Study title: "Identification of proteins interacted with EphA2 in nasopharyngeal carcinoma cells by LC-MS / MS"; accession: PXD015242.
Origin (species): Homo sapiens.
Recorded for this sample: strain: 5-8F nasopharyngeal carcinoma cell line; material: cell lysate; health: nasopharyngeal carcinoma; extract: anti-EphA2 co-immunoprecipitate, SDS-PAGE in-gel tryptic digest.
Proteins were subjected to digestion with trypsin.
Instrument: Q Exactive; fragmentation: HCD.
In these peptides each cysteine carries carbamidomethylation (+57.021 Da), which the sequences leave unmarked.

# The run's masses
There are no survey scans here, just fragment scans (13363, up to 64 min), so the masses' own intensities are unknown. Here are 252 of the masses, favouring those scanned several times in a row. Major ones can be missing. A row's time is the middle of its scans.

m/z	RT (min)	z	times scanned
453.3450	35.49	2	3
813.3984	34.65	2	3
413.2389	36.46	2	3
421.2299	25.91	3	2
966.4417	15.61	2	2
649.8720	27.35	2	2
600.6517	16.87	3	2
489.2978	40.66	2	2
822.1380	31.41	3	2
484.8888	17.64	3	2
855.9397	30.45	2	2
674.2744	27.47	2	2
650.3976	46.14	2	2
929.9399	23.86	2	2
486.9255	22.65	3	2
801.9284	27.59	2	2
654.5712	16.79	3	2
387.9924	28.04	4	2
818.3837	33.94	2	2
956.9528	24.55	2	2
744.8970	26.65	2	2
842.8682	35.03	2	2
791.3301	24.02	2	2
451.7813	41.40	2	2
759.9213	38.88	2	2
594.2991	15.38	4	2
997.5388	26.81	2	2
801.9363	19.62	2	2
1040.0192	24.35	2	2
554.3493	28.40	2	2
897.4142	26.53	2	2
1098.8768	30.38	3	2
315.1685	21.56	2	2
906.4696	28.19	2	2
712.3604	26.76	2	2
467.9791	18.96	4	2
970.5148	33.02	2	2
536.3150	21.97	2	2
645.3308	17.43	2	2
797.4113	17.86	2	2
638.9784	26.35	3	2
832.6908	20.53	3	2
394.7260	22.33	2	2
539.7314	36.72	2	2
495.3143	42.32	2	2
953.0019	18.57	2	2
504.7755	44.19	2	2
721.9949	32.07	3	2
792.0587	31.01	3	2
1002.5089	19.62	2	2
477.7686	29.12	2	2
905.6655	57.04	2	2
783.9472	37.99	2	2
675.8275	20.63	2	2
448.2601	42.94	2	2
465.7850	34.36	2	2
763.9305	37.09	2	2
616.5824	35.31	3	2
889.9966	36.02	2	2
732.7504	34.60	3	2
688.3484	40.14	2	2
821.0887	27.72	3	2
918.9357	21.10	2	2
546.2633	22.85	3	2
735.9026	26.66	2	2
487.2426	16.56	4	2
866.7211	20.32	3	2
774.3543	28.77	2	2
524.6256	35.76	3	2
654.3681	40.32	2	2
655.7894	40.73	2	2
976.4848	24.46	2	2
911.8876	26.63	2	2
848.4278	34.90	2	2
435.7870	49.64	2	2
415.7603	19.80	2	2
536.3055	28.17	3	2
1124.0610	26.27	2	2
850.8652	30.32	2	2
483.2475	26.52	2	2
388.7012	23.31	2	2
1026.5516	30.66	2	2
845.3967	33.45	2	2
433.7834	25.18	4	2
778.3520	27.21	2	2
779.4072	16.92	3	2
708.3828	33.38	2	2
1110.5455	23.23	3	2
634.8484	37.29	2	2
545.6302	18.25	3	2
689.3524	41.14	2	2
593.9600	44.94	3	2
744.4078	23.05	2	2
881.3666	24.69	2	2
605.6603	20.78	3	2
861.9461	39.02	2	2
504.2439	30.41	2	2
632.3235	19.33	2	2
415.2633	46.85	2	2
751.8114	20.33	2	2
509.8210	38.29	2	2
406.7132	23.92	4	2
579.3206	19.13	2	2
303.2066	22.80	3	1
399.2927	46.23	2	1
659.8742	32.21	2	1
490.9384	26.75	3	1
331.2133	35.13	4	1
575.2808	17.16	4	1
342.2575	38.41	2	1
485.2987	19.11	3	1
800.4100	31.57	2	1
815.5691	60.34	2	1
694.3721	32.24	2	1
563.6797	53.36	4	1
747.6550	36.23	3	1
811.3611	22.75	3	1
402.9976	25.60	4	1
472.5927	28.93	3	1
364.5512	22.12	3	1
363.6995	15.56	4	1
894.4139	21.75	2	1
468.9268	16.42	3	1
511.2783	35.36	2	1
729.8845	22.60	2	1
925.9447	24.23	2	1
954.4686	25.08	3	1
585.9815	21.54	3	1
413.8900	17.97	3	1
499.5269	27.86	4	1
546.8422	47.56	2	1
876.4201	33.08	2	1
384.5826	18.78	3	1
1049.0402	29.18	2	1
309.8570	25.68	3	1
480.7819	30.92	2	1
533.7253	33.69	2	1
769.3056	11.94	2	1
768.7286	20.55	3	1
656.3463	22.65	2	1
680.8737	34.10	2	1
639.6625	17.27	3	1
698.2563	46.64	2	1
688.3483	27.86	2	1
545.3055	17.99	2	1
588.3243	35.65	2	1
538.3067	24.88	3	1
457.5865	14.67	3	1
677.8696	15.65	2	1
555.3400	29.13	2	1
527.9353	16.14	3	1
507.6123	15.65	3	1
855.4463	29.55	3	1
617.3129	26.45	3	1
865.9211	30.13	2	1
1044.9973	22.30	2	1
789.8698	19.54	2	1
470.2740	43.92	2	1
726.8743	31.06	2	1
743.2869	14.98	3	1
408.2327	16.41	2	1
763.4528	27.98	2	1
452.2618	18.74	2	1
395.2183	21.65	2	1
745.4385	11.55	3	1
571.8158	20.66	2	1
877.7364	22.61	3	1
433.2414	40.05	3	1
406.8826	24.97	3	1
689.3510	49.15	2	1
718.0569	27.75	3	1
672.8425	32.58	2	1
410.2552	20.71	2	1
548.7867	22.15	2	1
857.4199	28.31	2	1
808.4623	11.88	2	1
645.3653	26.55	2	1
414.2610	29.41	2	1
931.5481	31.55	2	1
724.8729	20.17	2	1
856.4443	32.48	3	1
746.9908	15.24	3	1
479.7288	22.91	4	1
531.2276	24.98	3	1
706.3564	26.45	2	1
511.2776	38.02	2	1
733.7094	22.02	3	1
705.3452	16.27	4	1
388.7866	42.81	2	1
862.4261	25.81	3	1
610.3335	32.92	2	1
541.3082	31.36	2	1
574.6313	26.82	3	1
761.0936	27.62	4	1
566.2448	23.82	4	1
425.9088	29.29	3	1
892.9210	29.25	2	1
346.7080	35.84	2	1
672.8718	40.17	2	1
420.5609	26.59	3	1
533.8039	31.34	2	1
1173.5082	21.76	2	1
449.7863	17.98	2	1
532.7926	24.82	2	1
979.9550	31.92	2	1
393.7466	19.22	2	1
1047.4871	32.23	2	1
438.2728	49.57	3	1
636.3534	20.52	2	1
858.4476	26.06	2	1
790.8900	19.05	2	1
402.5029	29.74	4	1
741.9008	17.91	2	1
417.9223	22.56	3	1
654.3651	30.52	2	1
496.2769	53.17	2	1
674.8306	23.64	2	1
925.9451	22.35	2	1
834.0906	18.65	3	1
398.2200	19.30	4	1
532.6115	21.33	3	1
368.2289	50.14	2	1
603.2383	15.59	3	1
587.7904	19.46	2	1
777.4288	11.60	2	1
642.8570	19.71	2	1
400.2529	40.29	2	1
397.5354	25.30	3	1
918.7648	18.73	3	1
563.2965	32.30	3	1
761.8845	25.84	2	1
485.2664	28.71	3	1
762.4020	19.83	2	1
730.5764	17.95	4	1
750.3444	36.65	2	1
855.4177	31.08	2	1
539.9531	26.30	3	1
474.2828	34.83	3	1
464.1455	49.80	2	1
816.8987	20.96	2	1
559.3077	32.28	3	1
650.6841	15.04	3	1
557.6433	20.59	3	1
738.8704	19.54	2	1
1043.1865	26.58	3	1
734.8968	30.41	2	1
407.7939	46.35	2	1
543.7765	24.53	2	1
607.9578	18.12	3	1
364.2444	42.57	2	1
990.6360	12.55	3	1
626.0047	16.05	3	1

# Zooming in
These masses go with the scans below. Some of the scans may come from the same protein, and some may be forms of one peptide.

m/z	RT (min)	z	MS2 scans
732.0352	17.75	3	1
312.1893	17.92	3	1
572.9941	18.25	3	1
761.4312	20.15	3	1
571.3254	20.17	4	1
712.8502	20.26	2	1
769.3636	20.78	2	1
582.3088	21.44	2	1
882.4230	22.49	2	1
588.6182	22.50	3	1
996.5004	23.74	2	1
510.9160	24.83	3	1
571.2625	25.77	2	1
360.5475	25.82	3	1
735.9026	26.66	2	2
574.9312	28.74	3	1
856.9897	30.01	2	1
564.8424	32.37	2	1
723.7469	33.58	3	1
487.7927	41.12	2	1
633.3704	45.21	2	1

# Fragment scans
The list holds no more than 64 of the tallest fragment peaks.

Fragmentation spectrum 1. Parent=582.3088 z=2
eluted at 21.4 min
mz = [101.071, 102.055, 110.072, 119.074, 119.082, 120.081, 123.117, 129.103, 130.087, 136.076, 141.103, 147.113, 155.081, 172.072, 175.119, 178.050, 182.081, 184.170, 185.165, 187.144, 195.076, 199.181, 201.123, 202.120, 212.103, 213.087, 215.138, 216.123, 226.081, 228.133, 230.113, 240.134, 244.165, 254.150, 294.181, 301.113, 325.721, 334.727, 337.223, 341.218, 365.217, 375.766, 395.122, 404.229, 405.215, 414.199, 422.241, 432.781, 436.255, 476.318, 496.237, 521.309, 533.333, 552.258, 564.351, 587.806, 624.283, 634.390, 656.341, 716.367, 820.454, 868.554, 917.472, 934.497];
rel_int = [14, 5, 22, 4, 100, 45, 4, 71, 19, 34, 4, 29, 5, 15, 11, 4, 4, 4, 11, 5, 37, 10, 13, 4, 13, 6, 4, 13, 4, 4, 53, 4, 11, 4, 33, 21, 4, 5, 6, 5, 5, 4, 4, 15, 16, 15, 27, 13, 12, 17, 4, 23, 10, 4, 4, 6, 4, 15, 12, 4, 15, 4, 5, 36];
Hits: {"TQNGEIVQFK": "secure"}
Peaks accounted for: imm Q (101.071), imm E (102.055), imm F (120.081), y1-18 (129.103), y1-17 (130.087), y1 (147.113), a2 (202.120), b2-18 (212.103), b2-17 (213.087), b2 (230.113), y2 (294.181), int(NGE) (301.113), int(IVQ) (341.218), y3-18 (404.229), y3-17 (405.215), int(NGEI) (414.199), y3 (422.241), y4 (521.309), y5 (634.390), y7 (820.454), y8-17 (917.472), y8 (934.497)

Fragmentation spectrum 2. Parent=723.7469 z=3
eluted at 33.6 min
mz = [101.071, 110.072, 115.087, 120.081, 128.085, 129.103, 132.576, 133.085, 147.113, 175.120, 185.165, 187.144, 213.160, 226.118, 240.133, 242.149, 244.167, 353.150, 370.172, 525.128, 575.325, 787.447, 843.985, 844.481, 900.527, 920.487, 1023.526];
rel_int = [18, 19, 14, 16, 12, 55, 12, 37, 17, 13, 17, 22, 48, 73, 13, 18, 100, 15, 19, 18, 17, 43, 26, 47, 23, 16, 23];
Hits: {"SGPQILTPLGDRFVIPPHPK": "probable"}
Peaks accounted for: imm Q (101.071), imm H (110.072), imm F (120.081), y1-18 (129.103), y1 (147.113), y2 (244.167), b4-17 (353.150), b4 (370.172), y5 (575.325), y14^2 (787.447), y15^2 (843.985), y15^2 13C (844.481), y16^2 (900.527)

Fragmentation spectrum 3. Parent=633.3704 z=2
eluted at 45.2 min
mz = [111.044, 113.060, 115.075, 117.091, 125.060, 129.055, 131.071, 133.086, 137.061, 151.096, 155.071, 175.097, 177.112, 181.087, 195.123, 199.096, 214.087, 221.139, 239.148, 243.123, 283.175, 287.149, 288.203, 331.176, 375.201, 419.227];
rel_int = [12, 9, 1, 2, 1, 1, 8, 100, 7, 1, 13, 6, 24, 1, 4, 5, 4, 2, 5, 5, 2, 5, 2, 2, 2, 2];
Hits: unidentified

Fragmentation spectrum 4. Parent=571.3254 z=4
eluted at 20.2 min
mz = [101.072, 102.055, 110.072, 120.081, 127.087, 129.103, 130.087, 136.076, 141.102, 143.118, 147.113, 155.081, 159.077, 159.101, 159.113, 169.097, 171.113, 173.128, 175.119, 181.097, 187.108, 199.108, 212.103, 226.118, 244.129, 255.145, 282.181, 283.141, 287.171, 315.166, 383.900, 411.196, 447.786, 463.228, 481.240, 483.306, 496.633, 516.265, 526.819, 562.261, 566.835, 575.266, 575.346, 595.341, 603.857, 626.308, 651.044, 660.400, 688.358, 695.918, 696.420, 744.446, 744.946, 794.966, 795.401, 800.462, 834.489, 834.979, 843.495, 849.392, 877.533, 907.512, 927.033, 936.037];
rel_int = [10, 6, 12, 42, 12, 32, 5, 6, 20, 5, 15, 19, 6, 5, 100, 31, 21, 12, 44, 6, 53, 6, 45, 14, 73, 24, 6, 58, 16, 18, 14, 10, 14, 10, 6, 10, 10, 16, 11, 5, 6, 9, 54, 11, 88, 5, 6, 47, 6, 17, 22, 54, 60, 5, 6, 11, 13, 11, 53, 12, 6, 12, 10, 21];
Hits: {"SVGAPGGAPTPALGPSAPQKPLRR": "secure"}
Peaks accounted for: imm Q (101.072), int(PG-28) (127.087), int(LG-28) (143.118), int(PG) (155.081), int(SA) (159.077), a2 (159.113), b2-18 (169.097), int(LG) (171.113), y1 (175.119), int(PT-18) (181.097), b2 (187.108), int(PT) (199.108), int(PGG) (212.103), b3-18 (226.118), b3 (244.129), int(PAL) (282.181), int(GAPG) (283.141), a4 (287.171), b4 (315.166), y10^3 (383.900), y7^2 (447.786), int(PSAPQ) (481.240), y8^2 (483.306), y14^3 (496.633), y9^2 (526.819), y10-17^2 (566.835), y10^2 (575.346), y11-17^2 (595.341), y11^2 (603.857), y12^2 (660.400), y13^2 (695.918), y13^2 13C (696.420), y14^2 (744.446), y14^2 13C (744.946), y15^2 (794.966), b10 (795.401), y16-18^2 (834.489), y16-17^2 (834.979), y16^2 (843.495), y7-17 (877.533), y19-18^2 (927.033), y19^2 (936.037)

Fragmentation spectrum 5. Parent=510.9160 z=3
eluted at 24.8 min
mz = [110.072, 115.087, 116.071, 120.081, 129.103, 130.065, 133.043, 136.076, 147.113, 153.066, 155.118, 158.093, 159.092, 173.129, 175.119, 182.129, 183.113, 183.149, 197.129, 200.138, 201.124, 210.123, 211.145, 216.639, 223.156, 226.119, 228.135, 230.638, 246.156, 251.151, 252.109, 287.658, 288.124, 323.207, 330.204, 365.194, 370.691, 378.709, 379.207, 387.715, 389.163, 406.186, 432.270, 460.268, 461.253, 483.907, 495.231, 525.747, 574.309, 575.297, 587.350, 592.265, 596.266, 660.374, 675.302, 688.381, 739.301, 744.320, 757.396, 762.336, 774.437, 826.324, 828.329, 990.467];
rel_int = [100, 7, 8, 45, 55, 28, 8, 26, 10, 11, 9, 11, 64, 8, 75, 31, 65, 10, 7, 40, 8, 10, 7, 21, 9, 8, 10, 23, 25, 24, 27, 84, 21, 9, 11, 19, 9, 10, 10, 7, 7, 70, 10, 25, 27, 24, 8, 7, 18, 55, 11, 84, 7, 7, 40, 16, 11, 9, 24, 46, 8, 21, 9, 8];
Hits: {"QVLHNLSM(+15.99)WCAR": "secure"}
Peaks accounted for: imm H (110.072), imm C(cam) (133.043), y1-17 (158.093), imm W (159.092), int(LS-28) (173.129), y1 (175.119), int(LS-18) (183.113), a2 (200.138), int(LS) (201.124), b2-18 (210.123), int(LH-28) (223.156), b2 (228.135), b4-18^2 (230.638), y2 (246.156), int(LH) (251.151), int(HN) (252.109), b5-18^2 (287.658), y4-17^2 (288.124), b3-18 (323.207), int(LHN) (365.194), b7-18^2 (387.715), y3-17 (389.163), y3 (406.186), b4-18 (460.268), b4-17 (461.253), b5-18 (574.309), b5-17 (575.297), y4 (592.265), y5-64 (675.302), b6-17 (688.381), y5 (739.301), y6-64 (762.336)

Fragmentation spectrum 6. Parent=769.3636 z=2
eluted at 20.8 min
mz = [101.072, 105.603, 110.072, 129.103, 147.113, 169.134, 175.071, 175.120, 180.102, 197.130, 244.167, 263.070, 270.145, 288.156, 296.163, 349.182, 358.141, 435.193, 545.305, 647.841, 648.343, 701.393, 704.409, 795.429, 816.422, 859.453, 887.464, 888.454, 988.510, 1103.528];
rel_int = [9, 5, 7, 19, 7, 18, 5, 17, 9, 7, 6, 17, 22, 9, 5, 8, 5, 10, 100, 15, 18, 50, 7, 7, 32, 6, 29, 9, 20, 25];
Hits: {"SSLM(+15.99)DTADGVPVSSR": "secure"}
Peaks accounted for: int(VP-28) (169.134), b2 (175.071), y1 (175.120), int(VP) (197.130), int(M(+15.99)D) (263.070), b3-18 (270.145), b3 (288.156), y3 (349.182), b4 (435.193), y5 (545.305), y7 (701.393), y8 (816.422), y9 (887.464), y10 (988.510), y11 (1103.528)

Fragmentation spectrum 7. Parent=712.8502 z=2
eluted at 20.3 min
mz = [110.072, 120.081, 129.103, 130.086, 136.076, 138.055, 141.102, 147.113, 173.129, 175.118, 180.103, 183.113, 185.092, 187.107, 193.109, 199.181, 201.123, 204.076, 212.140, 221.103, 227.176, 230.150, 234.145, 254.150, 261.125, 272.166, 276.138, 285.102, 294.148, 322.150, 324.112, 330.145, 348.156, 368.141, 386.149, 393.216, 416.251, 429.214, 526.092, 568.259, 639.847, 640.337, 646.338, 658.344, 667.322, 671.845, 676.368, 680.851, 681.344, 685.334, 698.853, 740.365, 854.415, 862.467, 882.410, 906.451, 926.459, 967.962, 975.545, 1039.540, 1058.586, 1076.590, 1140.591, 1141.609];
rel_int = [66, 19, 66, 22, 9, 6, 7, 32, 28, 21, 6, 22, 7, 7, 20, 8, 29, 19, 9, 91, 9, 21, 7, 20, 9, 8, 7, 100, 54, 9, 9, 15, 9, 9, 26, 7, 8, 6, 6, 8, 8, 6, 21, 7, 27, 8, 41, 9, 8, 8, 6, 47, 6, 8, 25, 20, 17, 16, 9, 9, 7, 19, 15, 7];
Hits: {"M(+15.99)HTISVPYSVM(+15.99)K": "secure"}
Peaks accounted for: imm H (110.072), y1-18 (129.103), y1-17 (130.086), imm Y (136.076), y1 (147.113), b2-64 (221.103), y2-64 (230.150), y2-18 (276.138), b2 (285.102), y2 (294.148), b3-64 (322.150), int(PYS-18) (330.145), int(PYS) (348.156), b3-18 (368.141), b3 (386.149), y3 (393.216), y4-64 (416.251), b5-18 (568.259), b6-18 (667.322), y6-64 (676.368), parent-64^2 (680.851), b6 (685.334), y6 (740.365), y8-64 (862.467), y8 (926.459), y9-64 (975.545), y9 (1039.540), y10 (1140.591)

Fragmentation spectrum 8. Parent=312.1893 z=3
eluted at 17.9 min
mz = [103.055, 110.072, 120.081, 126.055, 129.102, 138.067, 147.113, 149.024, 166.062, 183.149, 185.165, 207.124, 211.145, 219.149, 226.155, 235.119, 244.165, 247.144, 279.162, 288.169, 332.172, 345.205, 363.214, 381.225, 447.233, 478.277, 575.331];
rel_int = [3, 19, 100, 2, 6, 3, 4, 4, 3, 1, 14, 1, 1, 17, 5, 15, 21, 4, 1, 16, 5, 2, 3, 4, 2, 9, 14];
Relative to scan 2, the neutral mass is about 1234.67 Da lighter. The peaks in common include that scan's y1, y2 and y5.
Hits: {"FVIPPHPK": "secure"}
Peaks accounted for: imm H (110.072), imm F (120.081), y1-18 (129.102), y1 (147.113), int(IP-28) (183.149), int(PH-28) (207.124), int(IP) (211.145), a2 (219.149), y2-18 (226.155), int(PH) (235.119), y2 (244.165), b2 (247.144), y5^2 (288.169), int(PPH) (332.172), y3-18 (363.214), y3 (381.225), y4 (478.277), y5 (575.331)

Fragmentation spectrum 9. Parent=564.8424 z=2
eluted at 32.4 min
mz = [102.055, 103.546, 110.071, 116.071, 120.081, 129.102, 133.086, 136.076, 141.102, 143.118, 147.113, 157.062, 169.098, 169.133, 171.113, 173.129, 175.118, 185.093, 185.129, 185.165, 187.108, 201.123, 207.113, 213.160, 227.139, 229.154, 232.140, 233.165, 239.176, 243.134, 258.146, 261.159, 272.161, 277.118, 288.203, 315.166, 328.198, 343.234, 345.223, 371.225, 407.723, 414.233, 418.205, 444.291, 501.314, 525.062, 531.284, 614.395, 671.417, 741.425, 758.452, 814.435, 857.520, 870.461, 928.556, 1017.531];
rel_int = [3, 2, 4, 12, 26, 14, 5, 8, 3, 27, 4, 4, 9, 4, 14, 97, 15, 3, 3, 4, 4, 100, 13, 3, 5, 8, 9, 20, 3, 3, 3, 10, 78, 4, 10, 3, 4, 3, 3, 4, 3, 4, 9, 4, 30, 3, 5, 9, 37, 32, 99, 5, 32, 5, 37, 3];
Hits: {"SLAVSGLGVIGR": "secure"}
Peaks accounted for: int(AV-28) (143.118), int(VS-18) (169.098), int(AV) (171.113), a2 (173.129), y1 (175.118), int(LA) (185.129), int(VI-28) (185.165), int(VS) (187.108), b2 (201.123), int(VI) (213.160), y2 (232.140), int(AVS) (258.146), b3 (272.161), int(AVSG) (315.166), y3-17 (328.198), a4 (343.234), y3 (345.223), b4 (371.225), y4 (444.291), y5 (501.314), y6 (614.395), y7 (671.417), y8-17 (741.425), y8 (758.452), y9 (857.520), y10 (928.556)
Likely interfering peptide: IFEPILGEGR [z=2] - b2 (261.159), y4 (418.205), y5 (531.284), y8 (870.461), y9 (1017.531)

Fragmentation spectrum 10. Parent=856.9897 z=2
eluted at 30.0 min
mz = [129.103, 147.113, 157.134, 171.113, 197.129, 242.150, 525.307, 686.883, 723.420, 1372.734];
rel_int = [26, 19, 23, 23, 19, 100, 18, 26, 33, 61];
Hits: {"GLAVPDGPLGLPPKPER": "probable"}
Peaks accounted for: b2 (171.113), int(VP) (197.129), b3 (242.150), y13^2 (686.883), y6 (723.420)

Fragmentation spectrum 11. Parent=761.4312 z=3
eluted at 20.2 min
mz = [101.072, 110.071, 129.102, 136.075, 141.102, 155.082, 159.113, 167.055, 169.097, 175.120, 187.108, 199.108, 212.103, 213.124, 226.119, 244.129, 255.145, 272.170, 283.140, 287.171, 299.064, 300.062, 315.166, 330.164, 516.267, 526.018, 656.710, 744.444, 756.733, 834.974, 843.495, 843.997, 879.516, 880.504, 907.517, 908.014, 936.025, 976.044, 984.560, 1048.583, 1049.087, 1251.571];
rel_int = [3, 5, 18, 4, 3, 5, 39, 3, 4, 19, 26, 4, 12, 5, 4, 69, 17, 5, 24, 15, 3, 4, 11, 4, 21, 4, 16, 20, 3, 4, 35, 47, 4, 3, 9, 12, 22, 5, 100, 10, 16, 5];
The same neutral mass as scan 4, in a different charge state and at about the same time. The peaks in common include that scan's b2, b3, b4, y1, y14^2 and y16^2.
Hits: {"SVGAPGGAPTPALGPSAPQKPLRR": "probable"}
Peaks accounted for: imm Q (101.072), int(PG) (155.082), a2 (159.113), b2-18 (169.097), y1 (175.120), b2 (187.108), int(PT) (199.108), int(PGG) (212.103), b3-18 (226.119), b3 (244.129), int(GAPG) (283.140), a4 (287.171), b4 (315.166), y14^2 (744.444), y16-17^2 (834.974), y16^2 (843.495), y16^2 13C (843.997), y18^2 (907.517), y18^2 13C (908.014), y20-17^2 (976.044), y20^2 (984.560), y22^2 (1048.583), y22^2 13C (1049.087)

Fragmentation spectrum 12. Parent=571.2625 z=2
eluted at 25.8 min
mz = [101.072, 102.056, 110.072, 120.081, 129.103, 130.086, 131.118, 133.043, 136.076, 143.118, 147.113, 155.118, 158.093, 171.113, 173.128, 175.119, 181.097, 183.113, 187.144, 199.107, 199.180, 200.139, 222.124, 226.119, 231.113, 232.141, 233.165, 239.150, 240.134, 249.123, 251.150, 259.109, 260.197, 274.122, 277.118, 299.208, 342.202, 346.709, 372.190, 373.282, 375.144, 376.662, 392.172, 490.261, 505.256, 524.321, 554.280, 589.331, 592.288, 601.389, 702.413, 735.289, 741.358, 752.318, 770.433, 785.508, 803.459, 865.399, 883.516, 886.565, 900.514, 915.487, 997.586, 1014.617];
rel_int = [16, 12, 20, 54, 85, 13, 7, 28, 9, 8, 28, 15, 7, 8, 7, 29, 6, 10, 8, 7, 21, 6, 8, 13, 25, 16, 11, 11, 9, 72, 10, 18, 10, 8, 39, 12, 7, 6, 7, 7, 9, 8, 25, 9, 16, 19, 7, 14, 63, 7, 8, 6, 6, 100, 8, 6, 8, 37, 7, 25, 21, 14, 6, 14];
Hits: {"EFICSICGR": "secure"}
Peaks accounted for: a1 (102.056), imm F (120.081), imm C(cam) (133.043), y1-17 (158.093), y1 (175.119), y2 (232.141), a2 (249.123), b2-18 (259.109), int(IC) (274.122), b2 (277.118), b3-18 (372.190), y3-17 (375.144), y6^2 (376.662), y3 (392.172), y4 (505.256), y5 (592.288), y6-17 (735.289), y6 (752.318), y7 (865.399)

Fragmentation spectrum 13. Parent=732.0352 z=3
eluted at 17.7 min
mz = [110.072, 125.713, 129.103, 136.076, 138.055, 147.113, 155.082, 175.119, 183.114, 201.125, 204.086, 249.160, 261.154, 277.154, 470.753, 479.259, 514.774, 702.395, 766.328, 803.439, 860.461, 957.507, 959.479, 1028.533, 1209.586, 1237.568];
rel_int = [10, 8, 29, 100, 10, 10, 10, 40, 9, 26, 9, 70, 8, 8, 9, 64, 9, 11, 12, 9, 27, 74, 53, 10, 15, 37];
Hits: {"YLTNEREPYAPGTEGNVKR": "probable"}
Peaks accounted for: imm Y (136.076), int(PG) (155.082), y1 (175.119), a2 (249.160), b2 (277.154), y9-17^2 (470.753), y9^2 (479.259), y10^2 (514.774), y6 (702.395), y7 (803.439), y8 (860.461), y9 (957.507), y17^2 (959.479), y10 (1028.533), a10 (1209.586), b10 (1237.568)

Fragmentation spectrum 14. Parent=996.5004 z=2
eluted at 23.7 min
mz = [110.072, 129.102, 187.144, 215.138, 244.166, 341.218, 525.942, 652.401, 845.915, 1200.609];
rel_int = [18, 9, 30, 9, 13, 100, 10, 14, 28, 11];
Hits: {"TLSPSSGYSSQSGTPTLPPK": "probable"}
Peaks accounted for: y1-18 (129.102), a2 (187.144), b2 (215.138), y2 (244.166), y3 (341.218), y6 (652.401), y17^2 (845.915)

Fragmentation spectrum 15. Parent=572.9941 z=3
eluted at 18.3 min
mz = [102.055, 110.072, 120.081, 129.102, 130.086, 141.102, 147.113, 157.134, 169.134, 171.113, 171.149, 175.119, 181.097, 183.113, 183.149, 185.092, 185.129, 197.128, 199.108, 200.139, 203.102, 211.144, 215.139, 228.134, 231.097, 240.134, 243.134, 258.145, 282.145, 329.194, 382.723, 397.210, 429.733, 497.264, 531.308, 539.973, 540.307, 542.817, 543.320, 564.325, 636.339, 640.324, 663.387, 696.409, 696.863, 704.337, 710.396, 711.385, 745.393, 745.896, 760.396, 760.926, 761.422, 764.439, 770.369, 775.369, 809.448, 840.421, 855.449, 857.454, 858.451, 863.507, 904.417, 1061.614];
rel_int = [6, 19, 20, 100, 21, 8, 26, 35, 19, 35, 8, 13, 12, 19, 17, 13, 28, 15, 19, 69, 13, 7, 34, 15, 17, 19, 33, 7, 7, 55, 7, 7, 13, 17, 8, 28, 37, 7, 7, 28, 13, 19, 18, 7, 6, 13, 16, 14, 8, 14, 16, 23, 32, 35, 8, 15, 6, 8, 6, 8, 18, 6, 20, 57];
Hits: {"VPTTEKPTVTVNFRK": "secure"}
Peaks accounted for: imm E (102.055), imm F (120.081), y1-18 (129.102), y1-17 (130.086), y1 (147.113), a2 (169.134), b2 (197.128), y6^2 (382.723), y9^2 (531.308), y14^3 (539.973), y14^3 13C (540.307), y4 (564.325), y5 (663.387), y12^2 (710.396), y13^2 (760.926), y13^2 13C (761.422), y6 (764.439), y14^2 (809.448), y7 (863.507), y9 (1061.614)

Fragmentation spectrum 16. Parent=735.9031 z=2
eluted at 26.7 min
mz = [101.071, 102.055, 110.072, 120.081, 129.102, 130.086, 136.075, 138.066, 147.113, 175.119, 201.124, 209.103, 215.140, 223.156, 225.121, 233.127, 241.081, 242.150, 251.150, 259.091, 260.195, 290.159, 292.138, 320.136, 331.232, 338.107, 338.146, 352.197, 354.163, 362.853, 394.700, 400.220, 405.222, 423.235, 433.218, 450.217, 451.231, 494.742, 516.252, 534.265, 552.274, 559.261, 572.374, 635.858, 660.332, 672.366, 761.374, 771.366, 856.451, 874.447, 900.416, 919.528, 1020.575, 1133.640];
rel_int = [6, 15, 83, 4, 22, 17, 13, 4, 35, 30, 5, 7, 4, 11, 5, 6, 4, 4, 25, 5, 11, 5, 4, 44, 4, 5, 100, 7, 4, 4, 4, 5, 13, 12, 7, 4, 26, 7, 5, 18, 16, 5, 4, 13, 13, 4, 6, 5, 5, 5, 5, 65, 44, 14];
Hits: {"EAHLTPYSLQAIK": "secure"}
Peaks accounted for: imm Q (101.071), a1 (102.055), imm H (110.072), y1-18 (129.102), y1-17 (130.086), imm Y (136.075), y1 (147.113), int(SL) (201.124), int(AH) (209.103), int(LT) (215.140), int(HL-28) (223.156), int(LQ) (242.150), int(HL) (251.150), y2 (260.195), b3-18 (320.136), y3 (331.232), b3 (338.146), int(HLT) (352.197), int(SLQA) (400.220), a4 (423.235), b4-18 (433.218), b8^2 (450.217), b4 (451.231), b5-18 (534.265), b5 (552.274), y5 (572.374), y11^2 (635.858), int(PYSLQA) (660.332), y8 (919.528), y9 (1020.575), y10 (1133.640)

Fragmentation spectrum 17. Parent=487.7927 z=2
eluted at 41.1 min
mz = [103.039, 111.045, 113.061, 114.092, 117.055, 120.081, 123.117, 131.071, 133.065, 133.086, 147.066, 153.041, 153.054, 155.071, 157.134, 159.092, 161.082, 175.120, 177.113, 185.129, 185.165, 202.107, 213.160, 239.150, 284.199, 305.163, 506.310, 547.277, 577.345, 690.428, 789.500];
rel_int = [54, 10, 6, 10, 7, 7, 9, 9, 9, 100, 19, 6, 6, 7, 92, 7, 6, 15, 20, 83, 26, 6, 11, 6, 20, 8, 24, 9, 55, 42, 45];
Hits: no confident match
Part of the spectrum fits: AIVLAAIFR [z=2] - y1 (175.120), b2 (185.129), b3 (284.199), y4 (506.310), y5 (577.345), y6 (690.428), y7 (789.500)

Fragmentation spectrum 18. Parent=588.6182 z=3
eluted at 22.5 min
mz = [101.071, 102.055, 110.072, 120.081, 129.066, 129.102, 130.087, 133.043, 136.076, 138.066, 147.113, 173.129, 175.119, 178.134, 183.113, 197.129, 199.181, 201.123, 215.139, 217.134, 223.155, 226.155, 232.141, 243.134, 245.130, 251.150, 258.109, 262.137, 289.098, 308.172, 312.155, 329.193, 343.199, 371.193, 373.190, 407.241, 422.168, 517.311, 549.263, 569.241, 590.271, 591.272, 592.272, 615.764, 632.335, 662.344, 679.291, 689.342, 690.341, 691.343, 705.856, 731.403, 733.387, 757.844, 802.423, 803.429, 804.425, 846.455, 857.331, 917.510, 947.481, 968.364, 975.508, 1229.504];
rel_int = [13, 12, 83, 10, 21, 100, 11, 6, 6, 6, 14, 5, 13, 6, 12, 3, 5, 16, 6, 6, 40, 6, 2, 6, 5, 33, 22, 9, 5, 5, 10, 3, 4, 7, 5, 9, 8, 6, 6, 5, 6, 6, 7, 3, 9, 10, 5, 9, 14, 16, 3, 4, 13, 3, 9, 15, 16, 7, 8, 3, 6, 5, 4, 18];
Hits: {"HLGVKPFQCQFCDK": "secure"}
Peaks accounted for: imm Q (101.071), imm H (110.072), imm F (120.081), y1-18 (129.102), y1-17 (130.087), imm C(cam) (133.043), y1 (147.113), a2 (223.155), b2 (251.150), y2 (262.137), b3 (308.172), int(PFQ) (373.190), b4 (407.241), y3 (422.168), y4 (569.241), y5-18 (679.291), y6 (857.331), y7-17 (968.364), y9 (1229.504)

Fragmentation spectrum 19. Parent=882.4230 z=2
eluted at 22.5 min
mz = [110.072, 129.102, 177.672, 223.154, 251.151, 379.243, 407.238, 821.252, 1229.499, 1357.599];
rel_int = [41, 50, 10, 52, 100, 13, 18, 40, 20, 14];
Same neutral mass as scan 18, at another charge and at about the same time. The peaks in common include scan 18's b2, b4 and y9.
Hits: {"HLGVKPFQCQFCDK": "uncertain"}
Peaks accounted for: imm H (110.072), y1-18 (129.102), a2 (223.154), b2 (251.151), a4 (379.243), b4 (407.238), y9 (1229.499), y10 (1357.599)

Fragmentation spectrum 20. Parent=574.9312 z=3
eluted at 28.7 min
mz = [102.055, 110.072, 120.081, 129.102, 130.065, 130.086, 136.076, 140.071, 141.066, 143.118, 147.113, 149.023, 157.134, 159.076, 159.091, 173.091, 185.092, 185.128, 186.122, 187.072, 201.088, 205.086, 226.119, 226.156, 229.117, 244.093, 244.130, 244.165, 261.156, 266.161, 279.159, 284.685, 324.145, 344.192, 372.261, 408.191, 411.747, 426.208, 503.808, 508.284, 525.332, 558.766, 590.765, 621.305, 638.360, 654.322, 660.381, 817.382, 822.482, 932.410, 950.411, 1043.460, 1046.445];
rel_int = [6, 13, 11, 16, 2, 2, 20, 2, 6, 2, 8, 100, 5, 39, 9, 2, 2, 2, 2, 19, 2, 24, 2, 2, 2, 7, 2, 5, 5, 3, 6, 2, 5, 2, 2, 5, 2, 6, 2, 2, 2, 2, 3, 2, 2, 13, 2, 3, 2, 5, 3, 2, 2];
Hits: {"DAGLWHGM(+15.99)FANVM(+15.99)NK": "secure"}
Peaks accounted for: imm H (110.072), imm F (120.081), y1-18 (129.102), y1-17 (130.086), y1 (147.113), a2 (159.076), imm W (159.091), b2 (187.072), b3 (244.093), y2-17 (244.130), y2 (261.156), y3-64 (344.192), y3 (408.191), y10-64^2 (558.766), y10^2 (590.765), y5 (621.305), y9 (1043.460)

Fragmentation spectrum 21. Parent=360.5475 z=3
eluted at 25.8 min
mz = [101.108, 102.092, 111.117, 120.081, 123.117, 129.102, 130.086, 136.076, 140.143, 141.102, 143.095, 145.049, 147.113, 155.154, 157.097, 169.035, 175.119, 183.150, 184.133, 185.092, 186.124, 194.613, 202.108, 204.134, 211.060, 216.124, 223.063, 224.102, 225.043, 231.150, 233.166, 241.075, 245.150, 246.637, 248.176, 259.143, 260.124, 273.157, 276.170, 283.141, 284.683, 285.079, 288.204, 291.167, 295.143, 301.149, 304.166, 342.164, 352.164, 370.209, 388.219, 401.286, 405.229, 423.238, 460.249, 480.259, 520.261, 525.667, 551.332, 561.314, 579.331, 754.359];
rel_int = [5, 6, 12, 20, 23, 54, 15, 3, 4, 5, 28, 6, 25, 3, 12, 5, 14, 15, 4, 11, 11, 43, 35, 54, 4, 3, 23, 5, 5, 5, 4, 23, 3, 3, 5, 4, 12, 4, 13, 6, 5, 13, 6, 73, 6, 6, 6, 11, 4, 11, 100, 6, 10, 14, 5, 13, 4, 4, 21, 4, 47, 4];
Hits: {"KFFGVIPSGK": "secure"}
Peaks accounted for: a1 (101.108), imm F (120.081), y1-18 (129.102), y1-17 (130.086), y1 (147.113), int(GV) (157.097), int(PS) (185.092), y2-18 (186.124), y4^2 (194.613), y2 (204.134), a2 (248.176), b2-17 (259.143), y3-18 (273.157), b2 (276.170), y3 (291.167), int(FF) (295.143), int(FGV) (304.166), int(FFG) (352.164), y4-18 (370.209), y4 (388.219), b3-18 (405.229), b3 (423.238), b4 (480.259), a5 (551.332), b5-18 (561.314), b5 (579.331)

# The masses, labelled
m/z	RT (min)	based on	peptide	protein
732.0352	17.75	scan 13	YLTNEREPYAPGTEGNVKR	ZBTB11
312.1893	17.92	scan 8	FVIPPHPK	NHSL3
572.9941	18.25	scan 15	VPTTEKPTVTVNFRK	EIF4G1
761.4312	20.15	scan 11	SVGAPGGAPTPALGPSAPQKPLRR	NHSL3
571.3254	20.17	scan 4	SVGAPGGAPTPALGPSAPQKPLRR	NHSL3
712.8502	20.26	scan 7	M(+15.99)HTISVPYSVM(+15.99)K	DIP2B
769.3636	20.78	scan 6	SSLM(+15.99)DTADGVPVSSR	DIP2B
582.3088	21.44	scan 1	TQNGEIVQFK	DIP2B
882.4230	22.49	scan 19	HLGVKPFQCQFCDK (uncertain)	ZBTB11, if the peptide is right
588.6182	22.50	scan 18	HLGVKPFQCQFCDK	ZBTB11
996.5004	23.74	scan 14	TLSPSSGYSSQSGTPTLPPK	NHSL3
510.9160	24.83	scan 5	QVLHNLSM(+15.99)WCAR	RFC1
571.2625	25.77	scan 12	EFICSICGR	ZBTB11
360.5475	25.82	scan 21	KFFGVIPSGK	RFC1
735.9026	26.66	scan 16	EAHLTPYSLQAIK	RFC1
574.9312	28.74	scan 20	DAGLWHGM(+15.99)FANVM(+15.99)NK	DIP2B
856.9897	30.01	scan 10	GLAVPDGPLGLPPKPER	NHSL3
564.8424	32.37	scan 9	SLAVSGLGVIGR	TOP2B
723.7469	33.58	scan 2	SGPQILTPLGDRFVIPPHPK	NHSL3
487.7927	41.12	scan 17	unassigned	-
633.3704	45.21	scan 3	unassigned	-

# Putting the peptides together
- Scans 1, 6, 7 and 20: 4 peptides of Disco-interacting protein 2 homolog B (DIP2B, Q9P265). These scans cover residues 258-272, 471-480 and 564-590 of its 1576 residues.
- Scans 2, 4, 8, 10, 11 and 14: 5 peptides of NHS-like protein 3 (NHSL3, Q9P206). These scans cover residues 452-468, 518-537, 587-606 and 832-855 of its 1035 residues.
- Scans 5, 16 and 21: 3 peptides of Replication factor C subunit 1 (RFC1, P35251). These scans cover residues 5-14, 813-824 and 1069-1081 of its 1148 residues.
- Scans 12, 13 and 18: 3 peptides of Zinc finger and BTB domain-containing protein 11 (ZBTB11, O95625). These scans cover residues 13-31, 650-658 and 788-801 of its 1053 residues. Scan 19 may belong here too.